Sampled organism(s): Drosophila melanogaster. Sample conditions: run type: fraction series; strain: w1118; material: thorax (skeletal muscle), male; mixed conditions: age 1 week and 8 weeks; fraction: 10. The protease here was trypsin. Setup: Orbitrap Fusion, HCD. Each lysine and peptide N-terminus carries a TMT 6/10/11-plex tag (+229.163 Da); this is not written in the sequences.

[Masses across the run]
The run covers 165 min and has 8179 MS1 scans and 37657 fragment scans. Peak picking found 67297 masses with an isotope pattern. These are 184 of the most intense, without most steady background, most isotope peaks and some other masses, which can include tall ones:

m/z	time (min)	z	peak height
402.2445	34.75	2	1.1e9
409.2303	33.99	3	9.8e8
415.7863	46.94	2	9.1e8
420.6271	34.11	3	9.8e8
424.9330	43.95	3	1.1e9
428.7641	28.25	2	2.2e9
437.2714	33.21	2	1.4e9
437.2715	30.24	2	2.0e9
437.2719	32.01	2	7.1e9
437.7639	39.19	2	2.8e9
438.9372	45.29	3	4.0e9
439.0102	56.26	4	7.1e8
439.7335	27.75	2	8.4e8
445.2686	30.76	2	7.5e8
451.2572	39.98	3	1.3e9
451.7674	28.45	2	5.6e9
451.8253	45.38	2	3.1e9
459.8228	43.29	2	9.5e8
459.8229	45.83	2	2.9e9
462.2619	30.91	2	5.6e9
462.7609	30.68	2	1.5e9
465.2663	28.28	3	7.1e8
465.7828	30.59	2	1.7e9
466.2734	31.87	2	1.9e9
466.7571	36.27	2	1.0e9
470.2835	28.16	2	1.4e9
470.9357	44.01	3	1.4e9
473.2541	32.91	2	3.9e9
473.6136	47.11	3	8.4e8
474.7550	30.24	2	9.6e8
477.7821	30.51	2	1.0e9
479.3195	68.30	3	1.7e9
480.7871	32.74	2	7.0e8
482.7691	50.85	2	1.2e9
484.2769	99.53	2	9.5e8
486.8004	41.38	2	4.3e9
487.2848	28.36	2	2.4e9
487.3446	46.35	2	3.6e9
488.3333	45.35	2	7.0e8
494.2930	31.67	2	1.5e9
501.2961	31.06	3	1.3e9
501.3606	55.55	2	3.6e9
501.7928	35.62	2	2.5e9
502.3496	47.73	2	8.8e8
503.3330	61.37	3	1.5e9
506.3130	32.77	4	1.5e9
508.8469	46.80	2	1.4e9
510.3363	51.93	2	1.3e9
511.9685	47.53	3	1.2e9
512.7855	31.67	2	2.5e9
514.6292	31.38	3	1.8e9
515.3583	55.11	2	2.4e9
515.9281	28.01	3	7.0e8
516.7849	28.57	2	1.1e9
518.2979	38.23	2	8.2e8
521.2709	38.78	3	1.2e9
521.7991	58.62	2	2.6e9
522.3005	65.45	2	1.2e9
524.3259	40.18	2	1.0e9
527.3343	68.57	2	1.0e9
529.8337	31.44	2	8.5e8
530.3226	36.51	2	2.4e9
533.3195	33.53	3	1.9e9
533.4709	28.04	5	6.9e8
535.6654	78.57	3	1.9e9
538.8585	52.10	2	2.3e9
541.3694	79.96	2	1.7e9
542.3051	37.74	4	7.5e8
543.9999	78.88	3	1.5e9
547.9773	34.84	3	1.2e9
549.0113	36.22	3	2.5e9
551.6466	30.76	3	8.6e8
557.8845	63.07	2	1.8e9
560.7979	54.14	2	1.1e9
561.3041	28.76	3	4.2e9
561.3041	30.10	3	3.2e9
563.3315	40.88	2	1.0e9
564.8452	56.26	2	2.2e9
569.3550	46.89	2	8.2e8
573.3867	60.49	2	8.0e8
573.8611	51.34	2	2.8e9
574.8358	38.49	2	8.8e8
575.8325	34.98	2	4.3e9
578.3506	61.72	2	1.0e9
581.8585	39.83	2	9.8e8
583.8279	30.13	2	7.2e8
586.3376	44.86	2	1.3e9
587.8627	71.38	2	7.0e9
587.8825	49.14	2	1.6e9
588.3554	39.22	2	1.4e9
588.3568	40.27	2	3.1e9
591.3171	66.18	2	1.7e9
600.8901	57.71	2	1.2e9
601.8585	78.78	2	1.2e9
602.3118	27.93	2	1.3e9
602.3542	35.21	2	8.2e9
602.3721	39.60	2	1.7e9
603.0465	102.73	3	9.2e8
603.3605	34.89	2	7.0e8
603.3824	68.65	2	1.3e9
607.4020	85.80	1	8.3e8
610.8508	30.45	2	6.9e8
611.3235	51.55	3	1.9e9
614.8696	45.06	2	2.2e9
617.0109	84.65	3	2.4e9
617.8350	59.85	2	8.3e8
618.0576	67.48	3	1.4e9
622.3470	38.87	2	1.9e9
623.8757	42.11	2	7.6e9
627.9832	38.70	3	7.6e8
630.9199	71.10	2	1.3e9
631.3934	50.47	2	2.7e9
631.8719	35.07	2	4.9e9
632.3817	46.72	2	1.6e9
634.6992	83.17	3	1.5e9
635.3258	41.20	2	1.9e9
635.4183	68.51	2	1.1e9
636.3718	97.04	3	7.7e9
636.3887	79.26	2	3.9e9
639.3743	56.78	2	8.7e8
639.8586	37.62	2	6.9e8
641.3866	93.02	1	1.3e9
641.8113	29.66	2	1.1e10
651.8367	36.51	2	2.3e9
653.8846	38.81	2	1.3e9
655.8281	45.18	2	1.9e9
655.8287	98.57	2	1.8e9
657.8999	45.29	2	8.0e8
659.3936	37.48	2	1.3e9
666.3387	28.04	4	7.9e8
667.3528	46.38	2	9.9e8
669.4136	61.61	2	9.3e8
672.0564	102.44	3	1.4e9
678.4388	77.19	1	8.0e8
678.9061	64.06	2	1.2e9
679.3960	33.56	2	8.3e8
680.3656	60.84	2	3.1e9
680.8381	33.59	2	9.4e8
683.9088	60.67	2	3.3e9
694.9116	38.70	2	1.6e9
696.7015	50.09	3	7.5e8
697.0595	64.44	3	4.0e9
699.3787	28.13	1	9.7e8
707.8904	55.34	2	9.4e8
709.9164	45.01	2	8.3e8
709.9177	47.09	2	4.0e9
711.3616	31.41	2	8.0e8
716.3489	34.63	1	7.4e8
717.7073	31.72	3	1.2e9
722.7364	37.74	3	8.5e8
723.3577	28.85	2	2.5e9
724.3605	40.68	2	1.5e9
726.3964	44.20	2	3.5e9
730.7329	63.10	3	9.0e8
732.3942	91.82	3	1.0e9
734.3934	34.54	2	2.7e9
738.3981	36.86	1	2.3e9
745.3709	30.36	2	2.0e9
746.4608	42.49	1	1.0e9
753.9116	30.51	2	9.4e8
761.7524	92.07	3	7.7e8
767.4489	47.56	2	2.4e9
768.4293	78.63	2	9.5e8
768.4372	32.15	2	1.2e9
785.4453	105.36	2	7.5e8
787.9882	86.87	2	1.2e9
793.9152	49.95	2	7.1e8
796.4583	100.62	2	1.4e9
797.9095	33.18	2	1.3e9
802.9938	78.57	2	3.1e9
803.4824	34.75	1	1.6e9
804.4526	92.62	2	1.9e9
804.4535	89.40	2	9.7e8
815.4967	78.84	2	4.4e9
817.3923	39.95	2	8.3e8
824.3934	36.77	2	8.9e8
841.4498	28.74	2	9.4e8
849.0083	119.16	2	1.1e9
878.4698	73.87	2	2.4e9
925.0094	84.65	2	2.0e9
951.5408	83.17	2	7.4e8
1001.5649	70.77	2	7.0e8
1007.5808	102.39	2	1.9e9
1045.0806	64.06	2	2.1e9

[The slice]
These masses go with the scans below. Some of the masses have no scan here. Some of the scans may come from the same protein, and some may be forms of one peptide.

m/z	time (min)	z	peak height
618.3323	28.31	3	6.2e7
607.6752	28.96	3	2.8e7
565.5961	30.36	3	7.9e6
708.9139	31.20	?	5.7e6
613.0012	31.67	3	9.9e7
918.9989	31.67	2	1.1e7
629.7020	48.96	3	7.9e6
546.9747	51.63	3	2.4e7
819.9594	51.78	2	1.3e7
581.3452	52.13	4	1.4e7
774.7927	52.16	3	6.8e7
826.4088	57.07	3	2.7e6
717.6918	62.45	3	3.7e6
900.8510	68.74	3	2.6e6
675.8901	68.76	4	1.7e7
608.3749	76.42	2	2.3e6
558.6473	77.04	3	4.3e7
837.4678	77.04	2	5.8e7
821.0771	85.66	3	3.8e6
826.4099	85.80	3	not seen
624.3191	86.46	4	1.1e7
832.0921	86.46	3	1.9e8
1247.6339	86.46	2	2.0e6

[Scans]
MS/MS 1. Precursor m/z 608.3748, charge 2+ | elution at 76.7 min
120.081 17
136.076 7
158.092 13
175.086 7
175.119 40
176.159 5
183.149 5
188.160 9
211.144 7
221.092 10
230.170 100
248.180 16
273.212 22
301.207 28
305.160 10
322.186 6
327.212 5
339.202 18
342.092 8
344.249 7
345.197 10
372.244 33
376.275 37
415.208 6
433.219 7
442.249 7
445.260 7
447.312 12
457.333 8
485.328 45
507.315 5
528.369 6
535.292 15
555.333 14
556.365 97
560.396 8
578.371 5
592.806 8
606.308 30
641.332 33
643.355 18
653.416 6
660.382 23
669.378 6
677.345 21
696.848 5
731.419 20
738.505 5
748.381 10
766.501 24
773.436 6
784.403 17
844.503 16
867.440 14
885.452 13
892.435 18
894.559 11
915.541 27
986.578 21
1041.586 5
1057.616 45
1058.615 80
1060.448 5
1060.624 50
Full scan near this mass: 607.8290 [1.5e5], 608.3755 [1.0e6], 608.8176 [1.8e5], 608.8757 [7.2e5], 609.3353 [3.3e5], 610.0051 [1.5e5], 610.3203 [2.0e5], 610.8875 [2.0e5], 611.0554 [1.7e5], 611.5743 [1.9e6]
Peak labels: tag ion = 230.170, b4+ = 556.365, b3+ = 485.328, y1+ = 175.119, b2+ = 372.244, b1+ = 301.207, y8+ = 915.541, b6+ = 766.501, y5+ = 660.382, a1+ = 273.212, y6+ = 731.419, y5-NH3+ = 643.355, int(PLQ) = 339.202, F immonium = 120.081, y7+ = 844.503, y1-NH3+ = 158.092, b7+ = 894.559, y2-NH3+ = 305.160, a3+ = 457.333, a2+ = 344.249, y3-NH3+ = 433.219, b5+ = 653.416, a4+ = 528.369, y2+ = 322.186, a6+ = 738.505
Best hit: AALAPLQFR
Confidence: high, 99%

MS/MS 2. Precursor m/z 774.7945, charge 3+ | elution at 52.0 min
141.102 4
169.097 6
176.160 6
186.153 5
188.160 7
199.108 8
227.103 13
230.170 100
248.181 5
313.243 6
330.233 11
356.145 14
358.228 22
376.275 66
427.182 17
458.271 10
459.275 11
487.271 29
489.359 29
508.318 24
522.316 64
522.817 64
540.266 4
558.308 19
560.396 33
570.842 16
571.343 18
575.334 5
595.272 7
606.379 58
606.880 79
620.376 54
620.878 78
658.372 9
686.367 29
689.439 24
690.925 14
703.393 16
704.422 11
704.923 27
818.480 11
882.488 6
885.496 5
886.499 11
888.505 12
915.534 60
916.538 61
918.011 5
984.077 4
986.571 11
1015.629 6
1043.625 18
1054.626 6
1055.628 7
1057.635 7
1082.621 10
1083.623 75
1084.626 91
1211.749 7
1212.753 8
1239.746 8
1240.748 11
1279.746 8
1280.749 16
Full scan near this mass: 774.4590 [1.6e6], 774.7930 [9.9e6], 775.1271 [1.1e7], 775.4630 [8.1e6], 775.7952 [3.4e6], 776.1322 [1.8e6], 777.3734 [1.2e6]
Peak labels: tag ion = 230.170, y8+ iso1 = 1084.626, b7++ iso1 = 620.878, y8+ = 1083.623, y1+ = 376.275, b5++ iso1 = 522.817, b5++ = 522.316, y6+ iso1 = 916.538, y6+ = 915.534, b7++ = 620.376, y3+ = 560.396, y2+ = 489.359, b2+ = 487.271, b4+ = 686.367, y4+ = 689.439, b1+ = 358.228, b3+ = 558.308, b6++ iso1 = 571.343, b5+ = 1043.625, int(APEE) = 427.182, b6++ = 570.842, int(PEE) = 356.145, int(PE) = 227.103, b7+ iso1 = 1240.748, y5+ = 818.480, y7+ = 986.571, b9++ = 704.422, a2+ = 459.275, a1+ = 330.233, y6++ = 458.271, a4+ = 658.372, y10+ = 1279.746, int(PE-CO) = 199.108, a7+ iso1 = 1212.753, b7+ = 1239.746, int(PAPEEA) = 595.272, a7+ = 1211.749, a5+ = 1015.629, int(PA) = 169.097, int(PEEAI) = 540.266, int(PA-CO) = 141.102
Best hit: QEAQKPVPAPEEAIK
Confidence: high, 99%

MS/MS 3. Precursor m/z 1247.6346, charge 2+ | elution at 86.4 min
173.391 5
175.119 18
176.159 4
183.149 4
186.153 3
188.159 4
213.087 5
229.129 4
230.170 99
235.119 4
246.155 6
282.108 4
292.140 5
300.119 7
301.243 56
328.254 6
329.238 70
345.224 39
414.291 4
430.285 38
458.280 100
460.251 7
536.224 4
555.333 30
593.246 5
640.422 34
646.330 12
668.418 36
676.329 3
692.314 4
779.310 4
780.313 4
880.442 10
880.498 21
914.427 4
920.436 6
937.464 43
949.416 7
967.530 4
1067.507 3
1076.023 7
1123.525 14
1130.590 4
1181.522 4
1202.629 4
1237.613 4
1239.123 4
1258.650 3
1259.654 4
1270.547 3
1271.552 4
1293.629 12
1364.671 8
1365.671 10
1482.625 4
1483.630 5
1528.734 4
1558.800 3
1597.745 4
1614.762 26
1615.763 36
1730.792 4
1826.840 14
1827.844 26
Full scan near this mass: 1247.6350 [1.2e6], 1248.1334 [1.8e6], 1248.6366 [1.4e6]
Peak labels: b2+ = 458.280, tag ion = 230.170, b1+ = 329.238, a1+ = 301.243, y8+ = 937.464, y3+ = 345.224, a2+ = 430.285, b4+ = 668.418, y15+ iso1 = 1615.763, a4+ = 640.422, b3+ = 555.333, y17+ iso1 = 1827.844, y15+ = 1614.762, b6+ = 880.498, y1+ = 175.119, y10+ = 1123.525, y17+ = 1826.840, y5+ = 646.330, y12+ = 1293.629, y13+ iso1 = 1365.671, y7+ = 880.442, y13+ = 1364.671, y4+ = 460.251, int(PDS) = 300.119, y8-NH3+ = 920.436, y2+ = 246.155, int(GPH) = 292.140, int(PD) = 213.087, b7+ = 967.530, int(PH) = 235.119, int(PHWD) = 536.224, int(PDS-H2O) = 282.108, b8+ = 1130.590, y2-NH3+ = 229.129, y15-NH3+ = 1597.745, b10+ iso1 = 1259.654, parent-NH3++ = 1239.123, b10+ = 1258.650
Best hit: VEPLPDSYAGLGEGPHWDVAR
Confidence: high, 99%

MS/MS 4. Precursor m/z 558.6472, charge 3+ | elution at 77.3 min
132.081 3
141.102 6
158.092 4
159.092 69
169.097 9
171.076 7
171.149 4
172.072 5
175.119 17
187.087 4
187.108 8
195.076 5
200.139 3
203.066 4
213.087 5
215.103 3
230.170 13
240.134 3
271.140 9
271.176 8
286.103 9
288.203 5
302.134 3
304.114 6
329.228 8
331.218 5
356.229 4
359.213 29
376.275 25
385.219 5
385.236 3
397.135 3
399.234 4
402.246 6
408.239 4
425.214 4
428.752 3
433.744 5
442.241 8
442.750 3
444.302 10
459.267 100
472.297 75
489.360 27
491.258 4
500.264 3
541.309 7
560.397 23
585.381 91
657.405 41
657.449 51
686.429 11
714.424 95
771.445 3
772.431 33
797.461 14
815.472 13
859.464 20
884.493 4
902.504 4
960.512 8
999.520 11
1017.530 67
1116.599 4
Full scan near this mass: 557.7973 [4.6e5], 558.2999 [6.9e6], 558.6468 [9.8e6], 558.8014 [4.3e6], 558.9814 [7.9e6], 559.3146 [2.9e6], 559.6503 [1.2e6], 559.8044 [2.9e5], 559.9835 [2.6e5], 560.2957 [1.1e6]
Peak labels: y4+ = 459.267, b4+ = 714.424, b3+ = 585.381, b2+ = 472.297, b7+ = 1017.530, y6+ = 657.405, y7+ = 772.431, b1+ = 359.213, y8+ = 859.464, y1+ = 175.119, b5-H2O+ = 797.461, b5+ = 815.472, tag ion = 230.170, a4+ = 686.429, b7-H2O+ = 999.520, a2+ = 444.302, int(TSD-H2O) = 286.103, int(VGN) = 271.140, y9+ = 960.512, y2-NH3+ = 271.176, int(DV-CO) = 187.108, y4-NH3+ = 442.241, y5-NH3+ = 541.309, y3+ = 402.246, int(TSD) = 304.114, y2+ = 288.203, y3-NH3+ = 385.219, a1+ = 331.218, int(GN) = 172.072, b8+ = 1116.599, b6-H2O+ = 884.493, int(SD) = 203.066, b6+ = 902.504, y1-NH3+ = 158.092, int(DV) = 215.103, int(SDV) = 302.134
Best hit: ELLETSDVVGNIR
Confidence: high, 99%

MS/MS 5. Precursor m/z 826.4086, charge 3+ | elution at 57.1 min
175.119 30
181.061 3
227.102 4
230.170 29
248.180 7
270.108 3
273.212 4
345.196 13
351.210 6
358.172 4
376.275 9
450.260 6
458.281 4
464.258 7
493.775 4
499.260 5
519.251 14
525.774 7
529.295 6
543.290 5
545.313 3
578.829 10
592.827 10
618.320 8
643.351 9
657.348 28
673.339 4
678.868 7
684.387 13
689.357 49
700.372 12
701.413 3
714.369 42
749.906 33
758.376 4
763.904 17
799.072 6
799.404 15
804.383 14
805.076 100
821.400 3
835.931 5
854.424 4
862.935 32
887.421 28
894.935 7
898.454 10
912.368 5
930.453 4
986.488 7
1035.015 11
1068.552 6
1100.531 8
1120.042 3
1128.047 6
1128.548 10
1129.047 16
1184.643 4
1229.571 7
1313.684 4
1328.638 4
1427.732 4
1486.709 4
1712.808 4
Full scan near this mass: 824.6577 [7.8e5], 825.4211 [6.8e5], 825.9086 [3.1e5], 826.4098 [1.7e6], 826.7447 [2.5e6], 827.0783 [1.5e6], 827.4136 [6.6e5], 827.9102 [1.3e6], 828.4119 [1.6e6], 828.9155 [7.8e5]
Peak labels: parent-CH4SO+++ = 805.076, y7+ = 689.357, b11++ = 714.369, y1+ = 175.119, tag ion = 230.170, b10++ = 657.348, y9-CH4SO+ = 887.421, b12++ = 763.904, y5+ = 519.251, y8+ = 804.383, b4-NH3+ = 684.387, b1+ = 345.196, b9++ = 592.827, y11-CH4SO+ = 1100.531, y6+ = 618.320, y10-CH4SO+ = 986.488, b6++ = 464.258, b14++ = 894.935, y12-CH4SO+ = 1229.571, b8-NH3+ = 1068.552, b4++ = 351.210, b8++ = 543.290, b7-NH3++ = 499.260, b11+ = 1427.732, b2+ = 458.281, b10+ = 1313.684, y15-CH4SO+ = 1486.709, y17-CH4SO+ = 1712.808, y13-CH4SO+ = 1328.638, int(PE) = 227.102, b9+ = 1184.643, y3-NH3+ = 358.172, b15++ = 930.453, b3+ = 545.313, b4+ = 701.413
Best hit: DISRPESAVENVM[Oxidation]DAVGSAER
Confidence: high, 99%

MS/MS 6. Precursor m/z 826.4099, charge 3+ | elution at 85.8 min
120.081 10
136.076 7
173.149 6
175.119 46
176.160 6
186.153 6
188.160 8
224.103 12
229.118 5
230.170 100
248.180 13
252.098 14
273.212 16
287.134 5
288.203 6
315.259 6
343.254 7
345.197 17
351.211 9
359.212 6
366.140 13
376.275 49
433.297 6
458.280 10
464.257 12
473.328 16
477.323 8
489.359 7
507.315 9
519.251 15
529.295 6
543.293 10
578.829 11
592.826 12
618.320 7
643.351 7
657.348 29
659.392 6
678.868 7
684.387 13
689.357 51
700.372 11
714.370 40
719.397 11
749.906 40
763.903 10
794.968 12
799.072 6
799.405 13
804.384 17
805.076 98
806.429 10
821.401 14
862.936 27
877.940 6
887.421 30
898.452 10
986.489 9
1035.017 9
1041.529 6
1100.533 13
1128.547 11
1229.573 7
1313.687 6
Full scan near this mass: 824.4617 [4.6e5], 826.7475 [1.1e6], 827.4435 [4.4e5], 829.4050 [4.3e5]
Same precursor as scan 5, but 29 min later. The peaks in common include that scan's b10++, b11++, b12++, y1+, y5+, y6+, y7+ and y8+.
Peak labels: tag ion = 230.170, parent-CH4SO+++ = 805.076, y7+ = 689.357, y1+ = 175.119, b11++ = 714.370, y9-CH4SO+ = 887.421, b10++ = 657.348, y8+ = 804.384, b1+ = 345.197, y5+ = 519.251, b4-NH3+ = 684.387, y11-CH4SO+ = 1100.533, b9++ = 592.826, b6++ = 464.257, b8++ = 543.293, b2+ = 458.280, b12++ = 763.903, y10-CH4SO+ = 986.489, b4++ = 351.211, y6+ = 618.320, y12-CH4SO+ = 1229.573, b10+ = 1313.687, y2-NH3+ = 287.134
Best hit: DISRPESAVENVM[Oxidation]DAVGSAER
Confidence: high, 99%

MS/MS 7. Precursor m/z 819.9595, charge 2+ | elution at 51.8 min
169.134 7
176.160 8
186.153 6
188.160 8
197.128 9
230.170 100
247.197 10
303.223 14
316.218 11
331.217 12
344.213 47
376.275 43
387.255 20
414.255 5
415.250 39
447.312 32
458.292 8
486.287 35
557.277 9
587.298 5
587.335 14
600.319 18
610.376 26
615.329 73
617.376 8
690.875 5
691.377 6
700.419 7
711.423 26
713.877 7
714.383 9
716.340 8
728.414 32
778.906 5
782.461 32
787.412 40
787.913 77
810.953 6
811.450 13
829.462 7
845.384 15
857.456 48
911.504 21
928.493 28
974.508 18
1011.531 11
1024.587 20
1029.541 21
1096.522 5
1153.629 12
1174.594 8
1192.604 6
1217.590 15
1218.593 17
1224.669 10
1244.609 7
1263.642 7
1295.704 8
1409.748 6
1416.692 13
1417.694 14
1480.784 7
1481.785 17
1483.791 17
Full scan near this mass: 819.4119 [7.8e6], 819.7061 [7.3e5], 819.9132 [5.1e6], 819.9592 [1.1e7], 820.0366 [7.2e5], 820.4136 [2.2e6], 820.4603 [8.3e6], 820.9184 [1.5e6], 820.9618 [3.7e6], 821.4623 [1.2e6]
Peak labels: tag ion = 230.170, b4+ = 615.329, b6+ = 857.456, b1+ = 344.213, y1+ = 376.275, b2+ = 415.250, b3+ = 486.287, y2+ = 447.312, y5+ = 782.461, b5+ = 728.414, b7+ = 928.493, y3+ = 610.376, y4+ = 711.423, b8+ = 1029.541, y6+ = 911.504, a2+ = 387.255, y7+ = 1024.587, a4+ = 587.335, parent-NH3++ = 811.450, y8+ = 1153.629, a1+ = 316.218, b8-H2O+ = 1011.531, y9+ = 1224.669, a3+ = 458.292, y10+ = 1295.704, b9-H2O+ = 1174.594, a5+ = 700.419, a6+ = 829.462, b10+ = 1263.642, parent-H2O++ = 810.953, b9+ = 1192.604
Best hit: NAAELEATYAK
Confidence: high, 99%

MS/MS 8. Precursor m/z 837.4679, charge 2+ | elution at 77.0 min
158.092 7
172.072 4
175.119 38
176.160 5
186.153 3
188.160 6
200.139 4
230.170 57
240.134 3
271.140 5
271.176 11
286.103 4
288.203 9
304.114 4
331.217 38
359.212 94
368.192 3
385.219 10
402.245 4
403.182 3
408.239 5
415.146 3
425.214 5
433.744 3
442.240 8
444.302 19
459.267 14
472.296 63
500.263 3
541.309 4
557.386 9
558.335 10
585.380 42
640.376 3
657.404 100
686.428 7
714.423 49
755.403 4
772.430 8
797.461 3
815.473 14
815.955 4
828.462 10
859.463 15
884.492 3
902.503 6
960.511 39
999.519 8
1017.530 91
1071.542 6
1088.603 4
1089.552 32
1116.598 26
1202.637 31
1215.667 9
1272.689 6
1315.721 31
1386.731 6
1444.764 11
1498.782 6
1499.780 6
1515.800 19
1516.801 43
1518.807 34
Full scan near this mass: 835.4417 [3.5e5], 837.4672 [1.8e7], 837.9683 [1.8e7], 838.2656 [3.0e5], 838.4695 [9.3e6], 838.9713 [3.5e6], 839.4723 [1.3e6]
Same neutral mass as scan 4, in a different charge state and at about the same time. The peaks in common include that scan's y1+, y2+, y3+, y4+, y6+, y7+, y8+ and y9+.
Peak labels: y6+ = 657.404, b1+ = 359.212, b7+ = 1017.530, b2+ = 472.296, tag ion = 230.170, b4+ = 714.423, b3+ = 585.380, y9+ = 960.511, a1+ = 331.217, y1+ = 175.119, y10+ = 1089.552, y11+ = 1202.637, y12+ = 1315.721, b8+ = 1116.598, a2+ = 444.302, y8+ = 859.463, b5+ = 815.473, y4+ = 459.267, y2-NH3+ = 271.176, y5+ = 558.335, y3-NH3+ = 385.219, parent-H2O++ = 828.462, b9+ = 1215.667, y2+ = 288.203, a3+ = 557.386, y4-NH3+ = 442.240, y7+ = 772.430, b7-H2O+ = 999.519, a4+ = 686.428, y1-NH3+ = 158.092, b10+ = 1272.689, y10-H2O+ = 1071.542, b6+ = 902.503, b11+ = 1386.731, int(VGN) = 271.140, y5-NH3+ = 541.309, int(GN) = 172.072, int(TSD) = 304.114, y7-NH3+ = 755.403, a8+ = 1088.603, y3+ = 402.245, int(TSD-H2O) = 286.103, b5-H2O+ = 797.461, y6-NH3+ = 640.376, b6-H2O+ = 884.492, int(TSDV) = 403.182
Best hit: ELLETSDVVGNIR
Confidence: high, 99%

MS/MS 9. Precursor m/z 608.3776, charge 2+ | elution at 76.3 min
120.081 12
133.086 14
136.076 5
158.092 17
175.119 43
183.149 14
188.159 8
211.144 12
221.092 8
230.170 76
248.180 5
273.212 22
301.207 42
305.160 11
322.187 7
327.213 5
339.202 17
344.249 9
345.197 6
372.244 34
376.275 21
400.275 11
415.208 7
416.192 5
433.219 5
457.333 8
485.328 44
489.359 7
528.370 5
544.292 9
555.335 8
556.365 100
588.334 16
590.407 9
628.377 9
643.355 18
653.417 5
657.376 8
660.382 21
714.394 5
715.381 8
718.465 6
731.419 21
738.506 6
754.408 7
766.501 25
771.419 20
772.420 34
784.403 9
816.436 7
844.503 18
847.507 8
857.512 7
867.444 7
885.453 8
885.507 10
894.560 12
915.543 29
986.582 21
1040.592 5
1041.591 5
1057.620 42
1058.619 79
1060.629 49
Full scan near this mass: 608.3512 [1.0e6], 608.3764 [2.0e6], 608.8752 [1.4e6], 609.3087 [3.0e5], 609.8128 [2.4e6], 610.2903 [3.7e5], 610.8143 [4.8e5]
Same precursor as scan 1 and at about the same time. The peaks in common include scan 1's b6+, b7+, y1+, y2+, y5+, y6+, y7+ and y8+.
Peak labels: b4+ = 556.365, tag ion = 230.170, b3+ = 485.328, y1+ = 175.119, b1+ = 301.207, b2+ = 372.244, y8+ = 915.543, b6+ = 766.501, a1+ = 273.212, y5+ = 660.382, y6+ = 731.419, y7+ = 844.503, y5-NH3+ = 643.355, int(PLQ) = 339.202, y1-NH3+ = 158.092, int(PL-CO) = 183.149, int(PL) = 211.144, b7+ = 894.560, F immonium = 120.081, y2-NH3+ = 305.160, a2+ = 344.249, a3+ = 457.333, y2+ = 322.187, a6+ = 738.506, b5+ = 653.417, a4+ = 528.370, y3-NH3+ = 433.219, y6-NH3+ = 714.394
Best hit: AALAPLQFR
Confidence: fairly high, 90%

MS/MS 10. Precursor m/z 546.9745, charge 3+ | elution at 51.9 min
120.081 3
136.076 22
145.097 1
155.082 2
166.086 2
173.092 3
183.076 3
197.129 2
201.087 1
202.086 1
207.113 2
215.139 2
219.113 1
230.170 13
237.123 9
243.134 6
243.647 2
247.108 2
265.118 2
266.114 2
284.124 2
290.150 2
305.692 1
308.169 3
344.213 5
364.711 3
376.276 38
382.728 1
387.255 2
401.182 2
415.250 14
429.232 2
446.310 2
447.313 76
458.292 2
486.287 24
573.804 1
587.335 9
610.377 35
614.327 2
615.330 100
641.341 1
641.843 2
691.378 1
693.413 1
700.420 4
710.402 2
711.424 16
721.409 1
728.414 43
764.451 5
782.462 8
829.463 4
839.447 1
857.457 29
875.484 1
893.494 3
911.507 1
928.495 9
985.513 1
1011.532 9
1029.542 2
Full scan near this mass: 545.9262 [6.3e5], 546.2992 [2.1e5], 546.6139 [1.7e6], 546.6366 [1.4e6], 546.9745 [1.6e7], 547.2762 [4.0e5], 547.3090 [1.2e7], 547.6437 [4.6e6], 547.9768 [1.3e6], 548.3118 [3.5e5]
The same neutral mass as scan 7, in a different charge state and at about the same time. The peaks in common include that scan's b7+, b8+, y1+, y2+, y3+, y4+, y5+ and y6+.
Peak labels: b4+ = 615.330, y2+ = 447.313, b5+ = 728.414, y1+ = 376.276, y3+ = 610.377, b6+ = 857.457, b3+ = 486.287, Y immonium = 136.076, y4+ = 711.424, b2+ = 415.250, tag ion = 230.170, b8-H2O+ = 1011.532, int(TY-CO) = 237.123, a4+ = 587.335, b7+ = 928.495, y5+ = 782.462, int(EL) = 243.134, b1+ = 344.213, y5-H2O+ = 764.451, a5+ = 700.420, a6+ = 829.463, int(AE-H2O) = 183.076, int(AT) = 173.092, y6-H2O+ = 893.494, a2+ = 387.255, a3+ = 458.292, b8+ = 1029.542, int(EL-CO) = 215.139, int(AT-H2O) = 155.082, int(TY) = 265.118, int(TY-H2O) = 247.108, b5-H2O+ = 710.402, y6+ = 911.507, y3++ = 305.692, int(AE) = 201.087, int(AT-CO) = 145.097, y4-H2O+ = 693.413, b6-H2O+ = 839.447, y5-H2O++ = 382.728
Best hit: NAAELEATYAK
Confidence: high, 99%

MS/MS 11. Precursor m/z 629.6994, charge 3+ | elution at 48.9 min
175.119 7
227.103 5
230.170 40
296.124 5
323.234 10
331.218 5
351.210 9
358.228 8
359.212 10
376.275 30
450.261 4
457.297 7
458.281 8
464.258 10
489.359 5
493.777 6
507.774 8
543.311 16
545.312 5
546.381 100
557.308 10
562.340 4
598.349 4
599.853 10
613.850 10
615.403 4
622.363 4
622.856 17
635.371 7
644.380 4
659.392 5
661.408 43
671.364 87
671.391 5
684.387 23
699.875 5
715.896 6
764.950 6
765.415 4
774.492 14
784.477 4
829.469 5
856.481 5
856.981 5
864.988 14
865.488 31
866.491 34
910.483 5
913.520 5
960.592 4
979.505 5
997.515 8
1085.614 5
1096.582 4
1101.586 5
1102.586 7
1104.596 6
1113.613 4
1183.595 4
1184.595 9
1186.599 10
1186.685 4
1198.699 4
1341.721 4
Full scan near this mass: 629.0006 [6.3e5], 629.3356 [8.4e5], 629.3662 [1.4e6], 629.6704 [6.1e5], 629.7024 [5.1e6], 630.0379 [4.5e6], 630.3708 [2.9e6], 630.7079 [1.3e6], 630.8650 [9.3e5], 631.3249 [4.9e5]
Peak labels: y3+ = 546.381, b10++ = 671.364, y4+ = 661.408, tag ion = 230.170, y1+ = 376.275, b4-NH3+ = 684.387, y5+ = 774.492, b8++ = 557.308, b9++ = 613.850, b1+ = 359.212, b6++ = 464.258, b4++ = 351.210, b7++ = 507.774, b7-NH3+ = 997.515, b2+ = 458.281, y12++ = 764.950, y2+ = 489.359, b6-NH3+ = 910.483, int(PE) = 227.103, a8+ = 1085.614, b11++ = 699.875, a1+ = 331.218, b3+ = 545.312, y9+ = 1186.685, b10+ = 1341.721, b8-NH3+ = 1096.582, y4-NH3+ = 644.380, y7+ = 960.592, b8+ = 1113.613
Best hit: EVSRPESVIDGIK
Confidence: fairly high, 90%

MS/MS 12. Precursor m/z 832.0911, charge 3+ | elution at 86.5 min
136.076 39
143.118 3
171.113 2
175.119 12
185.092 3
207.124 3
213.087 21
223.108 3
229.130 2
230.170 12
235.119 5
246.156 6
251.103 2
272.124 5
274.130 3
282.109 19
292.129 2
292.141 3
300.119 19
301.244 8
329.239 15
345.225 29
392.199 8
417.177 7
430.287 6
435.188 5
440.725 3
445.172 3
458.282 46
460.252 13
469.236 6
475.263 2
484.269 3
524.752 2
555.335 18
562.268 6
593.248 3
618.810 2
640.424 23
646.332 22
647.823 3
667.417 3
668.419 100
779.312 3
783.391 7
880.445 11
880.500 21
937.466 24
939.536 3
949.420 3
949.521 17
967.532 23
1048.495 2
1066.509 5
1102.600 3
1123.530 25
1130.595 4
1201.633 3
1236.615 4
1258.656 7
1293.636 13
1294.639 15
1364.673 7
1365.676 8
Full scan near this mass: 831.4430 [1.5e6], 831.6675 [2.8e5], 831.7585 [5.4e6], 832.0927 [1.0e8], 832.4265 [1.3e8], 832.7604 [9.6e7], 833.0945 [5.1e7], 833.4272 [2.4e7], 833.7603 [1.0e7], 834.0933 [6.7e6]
Same neutral mass as scan 3, in a different charge state and at about the same time. The peaks in common include scan 3's y3+, y4+, y5+, y7+, y8+, y10+, y12+ and y13+.
Peak labels: b4+ = 668.419, b2+ = 458.282, Y immonium = 136.076, y3+ = 345.225, y10+ = 1123.530, y8+ = 937.466, a4+ = 640.424, b7+ = 967.532, y5+ = 646.332, int(PD) = 213.087, b6+ = 880.500, int(PDS) = 300.119, int(PDS-H2O) = 282.109, b3+ = 555.335, b7-H2O+ = 949.521, b1+ = 329.239, y12+ iso1 = 1294.639, y12+ = 1293.636, y4+ = 460.252, tag ion = 230.170, y1+ = 175.119, y7+ = 880.445, a1+ = 301.244, y13+ iso1 = 1365.676, y6++ = 392.199, y13+ = 1364.673, y6+ = 783.391, b10+ = 1258.656, y10++ = 562.268, y8++ = 469.236, a2+ = 430.287, y2+ = 246.156, y9+ = 1066.509, int(PH) = 235.119, y11+ = 1236.615, b8+ = 1130.595, int(SY-CO) = 223.108, y7++ = 440.725, int(GPH) = 292.141, b9+ = 1201.633, a8+ = 1102.600, int(PH-CO) = 207.124, int(GL-CO) = 143.118, int(PD-CO) = 185.092, a7+ = 939.536, y2-NH3+ = 229.130, y9-H2O++ = 524.752, int(SY) = 251.103, y11++ = 618.810, int(GL) = 171.113, int(YAG) = 292.129, y9-H2O+ = 1048.495
Best hit: VEPLPDSYAGLGEGPHWDVAR
Confidence: high, 99%

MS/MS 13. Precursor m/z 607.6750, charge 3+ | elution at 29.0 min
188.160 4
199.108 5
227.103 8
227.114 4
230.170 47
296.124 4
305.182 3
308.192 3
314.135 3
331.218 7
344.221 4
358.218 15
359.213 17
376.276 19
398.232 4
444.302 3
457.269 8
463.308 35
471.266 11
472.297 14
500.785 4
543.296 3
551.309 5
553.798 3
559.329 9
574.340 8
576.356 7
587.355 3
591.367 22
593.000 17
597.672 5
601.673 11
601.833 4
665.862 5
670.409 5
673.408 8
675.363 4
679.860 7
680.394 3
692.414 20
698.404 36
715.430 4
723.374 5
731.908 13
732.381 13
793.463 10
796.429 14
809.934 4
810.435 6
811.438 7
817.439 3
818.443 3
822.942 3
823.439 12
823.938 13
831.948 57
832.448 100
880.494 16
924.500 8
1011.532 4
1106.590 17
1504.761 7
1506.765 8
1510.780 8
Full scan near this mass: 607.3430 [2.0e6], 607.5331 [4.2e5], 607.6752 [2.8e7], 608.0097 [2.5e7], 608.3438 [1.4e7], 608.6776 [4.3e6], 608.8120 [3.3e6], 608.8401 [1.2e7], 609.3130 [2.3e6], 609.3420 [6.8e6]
Peak labels: tag ion = 230.170, b4-NH3+ = 698.404, y2+ = 463.308, y3+ = 591.367, y4+ = 692.414, y1+ = 376.276, b1+ = 359.213, y8+ = 1106.590, y6+ = 880.494, b4++ = 358.218, b2+ = 472.297, y11++ = 731.908, parent-H2O+++ = 601.673, b6++ = 471.266, y5+ = 793.463, b3+ = 559.329, b6-NH3+ = 924.500, int(PE) = 227.103, y3-NH3+ = 574.340, b10++ = 679.860, a1+ = 331.218, b11++ = 723.374, int(PE-CO) = 199.108, b5-NH3++ = 398.232, b4+ = 715.430, y10++ = 675.363, int(PES-H2O) = 296.124, b7-NH3+ = 1011.532, int(PES) = 314.135, a2+ = 444.302, y8++ = 553.798
Best hit: ELSRPESTTQSK
Confidence: high, 99%

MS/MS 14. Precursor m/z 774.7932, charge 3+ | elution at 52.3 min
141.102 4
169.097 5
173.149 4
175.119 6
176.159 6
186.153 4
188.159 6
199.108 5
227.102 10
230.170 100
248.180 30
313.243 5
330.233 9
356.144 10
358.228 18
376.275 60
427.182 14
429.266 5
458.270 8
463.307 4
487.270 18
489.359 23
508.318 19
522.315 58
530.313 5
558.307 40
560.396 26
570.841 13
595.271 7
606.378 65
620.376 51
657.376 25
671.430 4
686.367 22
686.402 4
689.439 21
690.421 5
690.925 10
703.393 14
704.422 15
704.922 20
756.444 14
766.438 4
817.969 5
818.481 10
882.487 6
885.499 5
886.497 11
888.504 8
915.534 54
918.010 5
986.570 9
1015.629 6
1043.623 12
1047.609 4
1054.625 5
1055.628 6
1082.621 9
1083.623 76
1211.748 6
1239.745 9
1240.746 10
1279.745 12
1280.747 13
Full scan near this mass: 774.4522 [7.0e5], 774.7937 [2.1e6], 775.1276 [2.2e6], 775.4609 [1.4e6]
Same precursor as scan 2 and at about the same time. Recurring here: that scan's y3+, y4+, y5+, y6+, y6++, y7+, y8+ and y10+.
Peak labels: tag ion = 230.170, y8+ = 1083.623, y1+ = 376.275, b5++ = 522.315, y6+ = 915.534, b7++ = 620.376, b3+ = 558.307, y3+ = 560.396, y2+ = 489.359, b4+ = 686.367, y4+ = 689.439, b9++ iso1 = 704.922, b2+ = 487.270, b1+ = 358.228, b9++ = 704.422, int(APEE) = 427.182, y10+ iso1 = 1280.747, b6++ = 570.841, y10+ = 1279.745, b5+ = 1043.623, int(PE) = 227.102, int(PEE) = 356.144, y5+ = 818.481, b7+ iso1 = 1240.746, a1+ = 330.233, b7+ = 1239.745, y7+ = 986.570, y6++ = 458.270, int(PAPEEA) = 595.271, a7+ = 1211.748, a5+ = 1015.629, a3+ = 530.313, int(PE-CO) = 199.108, int(PA) = 169.097, int(PA-CO) = 141.102, int(EAQK) = 686.402, y4-H2O+ = 671.430
Best hit: QEAQKPVPAPEEAIK
Confidence: high, 99%

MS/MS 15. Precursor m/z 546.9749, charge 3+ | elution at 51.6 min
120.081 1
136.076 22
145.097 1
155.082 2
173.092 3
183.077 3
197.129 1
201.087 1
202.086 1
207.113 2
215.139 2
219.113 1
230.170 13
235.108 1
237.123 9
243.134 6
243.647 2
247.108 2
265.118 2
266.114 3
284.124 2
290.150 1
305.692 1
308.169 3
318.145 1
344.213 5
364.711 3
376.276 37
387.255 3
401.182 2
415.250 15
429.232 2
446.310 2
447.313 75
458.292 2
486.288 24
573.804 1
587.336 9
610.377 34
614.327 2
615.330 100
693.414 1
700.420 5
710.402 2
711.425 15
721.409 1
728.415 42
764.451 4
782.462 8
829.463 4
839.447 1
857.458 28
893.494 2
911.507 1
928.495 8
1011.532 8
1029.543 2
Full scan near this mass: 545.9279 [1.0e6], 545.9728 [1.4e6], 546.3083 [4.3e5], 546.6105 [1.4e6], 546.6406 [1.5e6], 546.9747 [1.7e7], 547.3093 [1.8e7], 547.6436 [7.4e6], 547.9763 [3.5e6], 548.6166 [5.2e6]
The same precursor as scan 10 and at about the same time. Recurring here: scan 10's b8+, y1+, y2+, y3+, y3++, y4+, y5+ and y6+.
Peak labels: b4+ = 615.330, y2+ = 447.313, b5+ = 728.415, y1+ = 376.276, y3+ = 610.377, b6+ = 857.458, b3+ = 486.288, Y immonium = 136.076, y4+ = 711.425, b2+ = 415.250, tag ion = 230.170, a4+ = 587.336, int(TY-CO) = 237.123, b8-H2O+ = 1011.532, b7+ = 928.495, y5+ = 782.462, int(EL) = 243.134, b1+ = 344.213, a5+ = 700.420, y5-H2O+ = 764.451, a6+ = 829.463, int(AE-H2O) = 183.077, a2+ = 387.255, int(AT) = 173.092, a3+ = 458.292, int(YA-CO) = 207.113, b8+ = 1029.543, int(EL-CO) = 215.139, y6-H2O+ = 893.494, int(AT-H2O) = 155.082, int(TY-H2O) = 247.108, b5-H2O+ = 710.402, int(TY) = 265.118, y6+ = 911.507, int(AE) = 201.087, int(AT-CO) = 145.097, y4-H2O+ = 693.414, y3++ = 305.692, int(YA) = 235.108, b6-H2O+ = 839.447
Best hit: NAAELEATYAK
Confidence: high, 99%

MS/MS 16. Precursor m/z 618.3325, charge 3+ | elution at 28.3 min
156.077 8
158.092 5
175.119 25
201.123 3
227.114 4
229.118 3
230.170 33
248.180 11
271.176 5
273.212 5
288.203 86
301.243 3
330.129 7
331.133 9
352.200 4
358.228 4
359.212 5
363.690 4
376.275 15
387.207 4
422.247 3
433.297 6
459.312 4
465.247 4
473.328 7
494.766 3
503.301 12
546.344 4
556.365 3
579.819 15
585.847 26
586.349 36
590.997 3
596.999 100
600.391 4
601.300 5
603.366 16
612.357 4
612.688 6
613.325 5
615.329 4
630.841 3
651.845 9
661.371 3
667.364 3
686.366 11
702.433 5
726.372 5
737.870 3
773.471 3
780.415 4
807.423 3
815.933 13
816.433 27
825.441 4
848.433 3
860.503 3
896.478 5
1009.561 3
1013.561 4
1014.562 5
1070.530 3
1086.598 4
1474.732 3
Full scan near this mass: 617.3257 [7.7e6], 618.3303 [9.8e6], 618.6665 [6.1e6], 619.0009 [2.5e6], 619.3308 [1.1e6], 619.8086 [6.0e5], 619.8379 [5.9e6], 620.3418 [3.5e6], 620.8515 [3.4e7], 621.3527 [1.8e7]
Peak labels: parent-CH4SO+++ = 596.999, tag ion = 230.170, y4-CH4SO+ = 603.366, y1+ = 376.275, b4-NH3+ = 686.366, y5-CH4SO+ = 702.433, b1+ = 359.212, b10-H2O++ = 613.325, b4++ = 352.200, y2-CH4SO+ = 459.312, y9-CH4SO+ = 1086.598, b6++ = 465.247, y3-CH4SO+ = 546.344, y7-CH4SO+ = 860.503, b8-NH3+ = 1070.530, y6-CH4SO+ = 773.471, y4+ = 667.364
Best hit: ETSRPESAVGSM[Oxidation]K
Confidence: fairly high, 90%

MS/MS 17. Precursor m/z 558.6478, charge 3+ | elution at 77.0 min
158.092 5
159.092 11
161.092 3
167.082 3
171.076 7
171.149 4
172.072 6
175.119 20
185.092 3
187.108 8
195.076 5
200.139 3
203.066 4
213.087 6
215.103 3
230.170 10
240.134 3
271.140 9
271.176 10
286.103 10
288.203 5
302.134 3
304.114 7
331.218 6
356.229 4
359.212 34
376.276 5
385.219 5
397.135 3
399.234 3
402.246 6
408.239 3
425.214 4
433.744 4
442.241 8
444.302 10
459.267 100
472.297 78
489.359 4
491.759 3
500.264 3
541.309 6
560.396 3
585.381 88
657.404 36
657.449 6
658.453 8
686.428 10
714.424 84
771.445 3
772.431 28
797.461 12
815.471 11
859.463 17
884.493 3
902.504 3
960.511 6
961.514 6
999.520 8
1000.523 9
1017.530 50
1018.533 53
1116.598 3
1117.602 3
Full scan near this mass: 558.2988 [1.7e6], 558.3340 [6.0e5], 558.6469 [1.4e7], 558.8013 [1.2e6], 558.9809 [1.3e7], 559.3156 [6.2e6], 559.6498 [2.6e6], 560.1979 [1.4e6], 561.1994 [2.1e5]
The same neutral mass as scan 8, in a different charge state and at about the same time. Recurring here: that scan's y1+, y2+, y3+, y4+, y6+, y7+, y8+ and y9+.
Peak labels: y4+ = 459.267, b3+ = 585.381, b4+ = 714.424, b2+ = 472.297, b7+ iso1 = 1018.533, b7+ = 1017.530, y6+ = 657.404, b1+ = 359.212, y7+ = 772.431, y1+ = 175.119, y8+ = 859.463, b5-H2O+ = 797.461, b5+ = 815.471, a2+ = 444.302, int(TSD-H2O) = 286.103, tag ion = 230.170, a4+ = 686.428, y2-NH3+ = 271.176, int(VGN) = 271.140, b7-H2O+ iso1 = 1000.523, int(DV-CO) = 187.108, b7-H2O+ = 999.520, y4-NH3+ = 442.241, int(TSD) = 304.114, a1+ = 331.218, y3+ = 402.246, y9+ iso1 = 961.514, y9+ = 960.511, y5-NH3+ = 541.309, int(GN) = 172.072, y2+ = 288.203, y3-NH3+ = 385.219, y1-NH3+ = 158.092, int(SD) = 203.066, b8+ iso1 = 1117.602, b6-H2O+ = 884.493, int(DV) = 215.103, int(SDV) = 302.134, b6+ = 902.504, b8+ = 1116.598
Best hit: ELLETSDVVGNIR
Confidence: high, 99%

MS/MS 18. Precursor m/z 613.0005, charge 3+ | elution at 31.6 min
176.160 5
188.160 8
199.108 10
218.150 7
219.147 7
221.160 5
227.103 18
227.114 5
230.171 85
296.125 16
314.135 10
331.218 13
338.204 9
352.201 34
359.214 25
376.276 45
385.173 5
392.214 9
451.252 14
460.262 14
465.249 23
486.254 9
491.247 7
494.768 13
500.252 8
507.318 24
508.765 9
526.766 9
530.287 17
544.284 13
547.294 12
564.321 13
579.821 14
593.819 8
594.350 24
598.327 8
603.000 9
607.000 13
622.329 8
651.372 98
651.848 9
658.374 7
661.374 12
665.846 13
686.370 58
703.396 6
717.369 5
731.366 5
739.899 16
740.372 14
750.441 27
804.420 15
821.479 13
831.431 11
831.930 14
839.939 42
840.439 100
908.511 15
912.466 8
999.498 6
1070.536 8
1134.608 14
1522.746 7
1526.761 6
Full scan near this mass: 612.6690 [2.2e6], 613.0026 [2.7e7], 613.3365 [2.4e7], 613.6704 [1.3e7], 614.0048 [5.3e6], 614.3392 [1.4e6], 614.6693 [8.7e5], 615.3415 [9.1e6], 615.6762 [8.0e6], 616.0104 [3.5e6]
Compared with scan 16, this peptide measures about 16.00 Da lighter. Recurring here: that scan's b1+, b4++, b6++ and y1+. Shifted by that mass: scan 16's y4+ to 651.372.
Peak labels: y4+ = 651.372, tag ion = 230.171, b4-NH3+ = 686.370, y1+ = 376.276, b4++ = 352.201, y5+ = 750.441, b1+ = 359.214, y2+ = 507.318, y3+ = 594.350, b6++ = 465.249, int(PE) = 227.103, int(PES-H2O) = 296.125, y12++ = 739.899, y7+ = 908.511, b2+ = 460.262, y9+ = 1134.608, b8++ = 544.284, b11++ = 665.846, parent-H2O+++ = 607.000, y6+ = 821.479, a1+ = 331.218, b3+ = 547.294, int(PES) = 314.135, int(PE-CO) = 199.108, b5-NH3++ = 392.214, b7++ = 508.765, b9++ = 593.819, b10++ = 622.329, b7-NH3++ = 500.252, b8-NH3+ = 1070.536, b6-NH3+ = 912.466, b7-NH3+ = 999.498, b4+ = 703.396, int(PESA) = 385.173, b12++ = 731.366
Best hit: ETSRPESAVGSMK
Confidence: high, 99%

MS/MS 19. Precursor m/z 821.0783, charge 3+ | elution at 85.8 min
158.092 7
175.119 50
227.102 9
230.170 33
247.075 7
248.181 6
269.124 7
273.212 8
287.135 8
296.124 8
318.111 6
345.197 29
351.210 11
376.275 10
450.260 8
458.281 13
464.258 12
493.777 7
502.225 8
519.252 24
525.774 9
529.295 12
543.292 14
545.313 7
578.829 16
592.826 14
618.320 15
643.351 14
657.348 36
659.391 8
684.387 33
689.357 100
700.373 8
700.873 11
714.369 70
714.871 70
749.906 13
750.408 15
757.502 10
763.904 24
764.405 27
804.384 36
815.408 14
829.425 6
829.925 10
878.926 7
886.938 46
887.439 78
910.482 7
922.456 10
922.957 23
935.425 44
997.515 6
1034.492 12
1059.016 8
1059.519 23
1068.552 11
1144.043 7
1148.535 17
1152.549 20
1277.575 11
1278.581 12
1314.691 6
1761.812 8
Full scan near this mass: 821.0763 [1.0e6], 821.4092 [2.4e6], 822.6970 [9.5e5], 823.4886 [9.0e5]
Relative to scan 5, the neutral mass is about 15.99 Da lighter. The peaks in common include scan 5's b10++, b11++, b12++, y1+, y5+, y6+, y7+ and y8+. Shifted by that mass, divided by the ion's charge: scan 5's b14++ to 886.938, b15++ to 922.456.
Peak labels: y7+ = 689.357, b14++ iso1 = 887.439, b11++ iso1 = 714.871, b11++ = 714.369, y1+ = 175.119, b14++ = 886.938, y9+ = 935.425, y8+ = 804.384, b10++ = 657.348, b4-NH3+ = 684.387, tag ion = 230.170, b1+ = 345.197, b12++ iso1 = 764.405, y5+ = 519.252, b12++ = 763.904, y11+ = 1148.535, y6+ = 618.320, parent-NH3+++ = 815.408, b9++ = 592.826, b8++ = 543.292, b2+ = 458.281, y10+ = 1034.492, y12+ iso1 = 1278.581, b6++ = 464.258, b4++ = 351.210, b8-NH3+ = 1068.552, y12+ = 1277.575, b15++ = 922.456, b13++ iso1 = 829.925, int(PE) = 227.102, y2-NH3+ = 287.135, y20++ = 1059.016, y5-NH3+ = 502.225, y1-NH3+ = 158.092, b3+ = 545.313, int(MD) = 247.075, b6-NH3+ = 910.482, int(MDA) = 318.111, b7-NH3+ = 997.515, b13++ = 829.425
Best hit: DISRPESAVENVMDAVGSAER
Confidence: high, 99%

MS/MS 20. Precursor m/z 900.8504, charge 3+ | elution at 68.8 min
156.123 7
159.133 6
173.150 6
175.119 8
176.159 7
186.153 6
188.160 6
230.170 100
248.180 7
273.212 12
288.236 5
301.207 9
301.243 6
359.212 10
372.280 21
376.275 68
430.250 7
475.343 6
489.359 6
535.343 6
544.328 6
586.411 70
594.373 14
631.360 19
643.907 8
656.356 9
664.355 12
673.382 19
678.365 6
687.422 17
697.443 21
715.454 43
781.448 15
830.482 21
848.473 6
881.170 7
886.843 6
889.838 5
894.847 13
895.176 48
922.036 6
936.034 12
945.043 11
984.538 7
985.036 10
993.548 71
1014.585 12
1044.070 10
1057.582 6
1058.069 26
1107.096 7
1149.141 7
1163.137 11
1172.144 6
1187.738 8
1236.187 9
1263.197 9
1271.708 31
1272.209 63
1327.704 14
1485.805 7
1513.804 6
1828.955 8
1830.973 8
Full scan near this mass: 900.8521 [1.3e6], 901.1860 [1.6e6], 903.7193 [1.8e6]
Peak labels: tag ion = 230.170, b14++ = 993.548, y3+ = 586.411, y1+ = 376.275, parent-NH3+++ = 895.176, y4+ = 715.454, b15++ = 1058.069, y4-H2O+ = 697.443, y5+ = 830.482, b4+ = 673.382, y8++ = 687.422, y17+++ = 781.448, b10+ = 1327.704, y6++ = 594.373, parent-H2O+++ = 894.847, y14++ = 1014.585, b10++ = 664.355, b13++ = 936.034, b17++ = 1163.137, b14-NH3++ = 985.036, b1+ = 359.212, b4-NH3+ = 656.356, y7++ = 643.907, y6+ = 1187.738, b14-H2O++ = 984.538, a12+ = 1485.805, b2+ = 430.250, b12+ = 1513.804, y2+ = 489.359
Best hit: EASRPESVLESVKDEPIK
Confidence: high, 99%

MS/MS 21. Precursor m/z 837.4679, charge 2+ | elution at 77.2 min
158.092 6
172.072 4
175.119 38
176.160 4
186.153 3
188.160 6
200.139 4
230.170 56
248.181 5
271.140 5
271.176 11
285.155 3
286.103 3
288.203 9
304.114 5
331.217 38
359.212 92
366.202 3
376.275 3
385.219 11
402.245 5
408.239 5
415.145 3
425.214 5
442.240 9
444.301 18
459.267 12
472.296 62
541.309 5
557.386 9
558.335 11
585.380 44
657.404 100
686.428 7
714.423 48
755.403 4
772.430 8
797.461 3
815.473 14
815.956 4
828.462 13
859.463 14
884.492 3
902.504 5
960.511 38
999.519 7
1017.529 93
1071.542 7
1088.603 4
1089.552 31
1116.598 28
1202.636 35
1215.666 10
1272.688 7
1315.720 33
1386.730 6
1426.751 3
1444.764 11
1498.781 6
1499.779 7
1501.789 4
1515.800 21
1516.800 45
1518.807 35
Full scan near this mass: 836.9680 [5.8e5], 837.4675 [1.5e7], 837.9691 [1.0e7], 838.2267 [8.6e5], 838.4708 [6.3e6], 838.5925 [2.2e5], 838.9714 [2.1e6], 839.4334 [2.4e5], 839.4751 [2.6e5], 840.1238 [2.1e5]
Same precursor as scan 8 and at about the same time. Recurring here: scan 8's y5+, y6+, y7+, y8+, y9+, y10+, y11+ and y12+.
Peak labels: y6+ = 657.404, b7+ = 1017.529, b1+ = 359.212, b2+ = 472.296, tag ion = 230.170, b4+ = 714.423, b3+ = 585.380, y9+ = 960.511, y1+ = 175.119, a1+ = 331.217, y11+ = 1202.636, y12+ = 1315.720, y10+ = 1089.552, b8+ = 1116.598, a2+ = 444.301, y8+ = 859.463, b5+ = 815.473, parent-H2O++ = 828.462, y4+ = 459.267, y5+ = 558.335, y3-NH3+ = 385.219, y2-NH3+ = 271.176, b9+ = 1215.666, y2+ = 288.203, a3+ = 557.386, y4-NH3+ = 442.240, y7+ = 772.430, b10+ = 1272.688, b7-H2O+ = 999.519, a4+ = 686.428, y10-H2O+ = 1071.542, y1-NH3+ = 158.092, b11+ = 1386.730, b6+ = 902.504, y5-NH3+ = 541.309, int(TSD) = 304.114, int(VGN) = 271.140, y3+ = 402.245, int(GN) = 172.072, y7-NH3+ = 755.403, a8+ = 1088.603, b5-H2O+ = 797.461, int(TSD-H2O) = 286.103, b6-H2O+ = 884.492, int(GNI) = 285.155
Best hit: ELLETSDVVGNIR
Confidence: high, 99%

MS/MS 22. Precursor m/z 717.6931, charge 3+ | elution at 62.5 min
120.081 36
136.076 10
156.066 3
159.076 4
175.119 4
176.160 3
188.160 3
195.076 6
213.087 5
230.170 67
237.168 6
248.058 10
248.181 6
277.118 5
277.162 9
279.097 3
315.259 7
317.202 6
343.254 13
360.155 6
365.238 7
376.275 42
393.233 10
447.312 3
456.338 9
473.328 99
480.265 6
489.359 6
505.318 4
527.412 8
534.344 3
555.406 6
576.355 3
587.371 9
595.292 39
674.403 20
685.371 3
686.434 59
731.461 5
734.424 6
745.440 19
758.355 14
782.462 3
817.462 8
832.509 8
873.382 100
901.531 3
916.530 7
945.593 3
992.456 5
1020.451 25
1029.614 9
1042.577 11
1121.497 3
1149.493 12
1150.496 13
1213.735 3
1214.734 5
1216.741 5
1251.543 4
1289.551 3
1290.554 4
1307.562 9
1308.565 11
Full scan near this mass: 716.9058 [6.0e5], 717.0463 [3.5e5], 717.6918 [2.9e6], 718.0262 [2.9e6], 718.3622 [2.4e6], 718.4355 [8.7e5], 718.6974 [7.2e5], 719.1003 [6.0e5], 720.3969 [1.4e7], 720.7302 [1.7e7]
Peak labels: b5+ = 873.382, y2+ = 473.328, tag ion = 230.170, y1+ = 376.275, b3+ = 595.292, F immonium = 120.081, b6+ = 1020.451, y4+ = 674.403, y5+ = 745.440, b4+ = 758.355, b7+ iso1 = 1150.496, b7+ = 1149.493, b9+ iso1 = 1308.565, Y immonium = 136.076, b9+ = 1307.562, y3+ = 587.371, y2++ = 237.168, b1+ = 317.202, b2+ = 480.265, a6+ = 992.456, int(FE) = 277.118, b9-H2O+ iso1 = 1290.554, int(TG) = 159.076, a7+ = 1121.497, y7+ = 901.531, int(YD) = 279.097, b9-H2O+ = 1289.551
Best hit: SYDYDFETGVASNPK
Confidence: high, 99%

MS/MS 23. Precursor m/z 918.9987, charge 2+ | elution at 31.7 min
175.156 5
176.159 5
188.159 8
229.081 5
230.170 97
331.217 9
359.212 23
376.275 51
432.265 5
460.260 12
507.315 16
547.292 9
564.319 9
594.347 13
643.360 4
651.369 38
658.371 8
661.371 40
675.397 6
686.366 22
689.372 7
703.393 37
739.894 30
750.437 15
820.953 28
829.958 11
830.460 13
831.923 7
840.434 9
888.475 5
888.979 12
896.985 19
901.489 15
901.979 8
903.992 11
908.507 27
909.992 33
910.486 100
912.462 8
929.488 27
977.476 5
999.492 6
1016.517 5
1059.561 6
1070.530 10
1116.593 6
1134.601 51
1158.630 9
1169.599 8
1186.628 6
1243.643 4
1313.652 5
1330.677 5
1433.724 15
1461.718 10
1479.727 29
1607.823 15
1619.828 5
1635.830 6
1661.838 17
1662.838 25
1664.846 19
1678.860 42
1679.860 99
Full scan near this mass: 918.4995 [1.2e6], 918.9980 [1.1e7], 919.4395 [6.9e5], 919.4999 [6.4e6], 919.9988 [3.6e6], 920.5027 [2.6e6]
The same neutral mass as scan 18, at another charge and at about the same time. Shared peaks include that scan's y1+, y2+, y3+, y4+, y5+, y7+, y9+ and y12++.
Peak labels: parent-NH3++ = 910.486, tag ion = 230.170, y1+ = 376.275, y9+ = 1134.601, y4+ = 651.369, b4+ = 703.393, parent-H2O++ = 909.992, y12++ = 739.894, y7+ = 908.507, b6+ = 929.488, b1+ = 359.212, b4-NH3+ = 686.366, y2+ = 507.315, a12+ = 1433.724, y5+ = 750.437, a6+ = 901.489, y3+ = 594.347, b2+ = 460.260, b8-NH3+ = 1070.530, b12+ = 1461.718, a1+ = 331.217, a9+ = 1158.630, b3+ = 547.292, b9-NH3+ = 1169.599, b6-NH3+ = 912.462, y11++ = 689.372, b9+ = 1186.628, b7-NH3+ = 999.492, a4+ = 675.397, y9-H2O+ = 1116.593, b11+ = 1330.677, b7+ = 1016.517, b11-NH3+ = 1313.652, a2+ = 432.265, b10+ = 1243.643
Best hit: ETSRPESAVGSMK
Confidence: high, 99%

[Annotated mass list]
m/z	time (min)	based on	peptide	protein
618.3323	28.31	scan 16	ETSRPESAVGSM[Oxidation]K	futsch
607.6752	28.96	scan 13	ELSRPESTTQSK	futsch
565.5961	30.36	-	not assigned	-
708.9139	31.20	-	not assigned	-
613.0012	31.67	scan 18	ETSRPESAVGSMK	futsch
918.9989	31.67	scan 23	ETSRPESAVGSMK	futsch
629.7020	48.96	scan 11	EVSRPESVIDGIK	futsch
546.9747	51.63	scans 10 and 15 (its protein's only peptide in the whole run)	NAAELEATYAK	LD39232p2 (M9NEW0) (rests on one peptide)
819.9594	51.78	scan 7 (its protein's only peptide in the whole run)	NAAELEATYAK	LD39232p2 (M9NEW0) (rests on one peptide)
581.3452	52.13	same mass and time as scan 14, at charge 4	QEAQKPVPAPEEAIK	futsch
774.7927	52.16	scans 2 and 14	QEAQKPVPAPEEAIK	futsch
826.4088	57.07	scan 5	DISRPESAVENVM[Oxidation]DAVGSAER	futsch
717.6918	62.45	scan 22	SYDYDFETGVASNPK	regucalcin-RD
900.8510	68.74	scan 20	EASRPESVLESVKDEPIK	futsch
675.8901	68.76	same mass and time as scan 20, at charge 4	EASRPESVLESVKDEPIK	futsch
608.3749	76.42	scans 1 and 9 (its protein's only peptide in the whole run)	AALAPLQFR	su(r) (rests on one peptide)
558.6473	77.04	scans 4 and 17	ELLETSDVVGNIR	futsch
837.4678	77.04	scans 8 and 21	ELLETSDVVGNIR	futsch
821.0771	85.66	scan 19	DISRPESAVENVMDAVGSAER	futsch
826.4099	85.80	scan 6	DISRPESAVENVM[Oxidation]DAVGSAER	futsch
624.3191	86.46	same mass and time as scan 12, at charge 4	VEPLPDSYAGLGEGPHWDVAR	regucalcin-RD
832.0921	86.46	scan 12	VEPLPDSYAGLGEGPHWDVAR	regucalcin-RD
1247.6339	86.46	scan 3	VEPLPDSYAGLGEGPHWDVAR	regucalcin-RD

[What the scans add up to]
- Scans 2, 4, 5, 6, 8, 11, 13, 14, 16, 17, 18, 19, 20, 21 and 23: 7 peptides of Microtubule-associated protein futsch (futsch, Q9W596). These scans cover residues 320-332, 1493-1507, 1708-1720, 1738-1755, 1785-1805, 1949-1961 and 2004-2015 of its 5495 residues.
- Scans 3, 12 and 22: 2 peptides of Regucalcin (regucalcin-RD, C6TP78). These scans cover residues 26-46 and 204-218 of its 324 residues.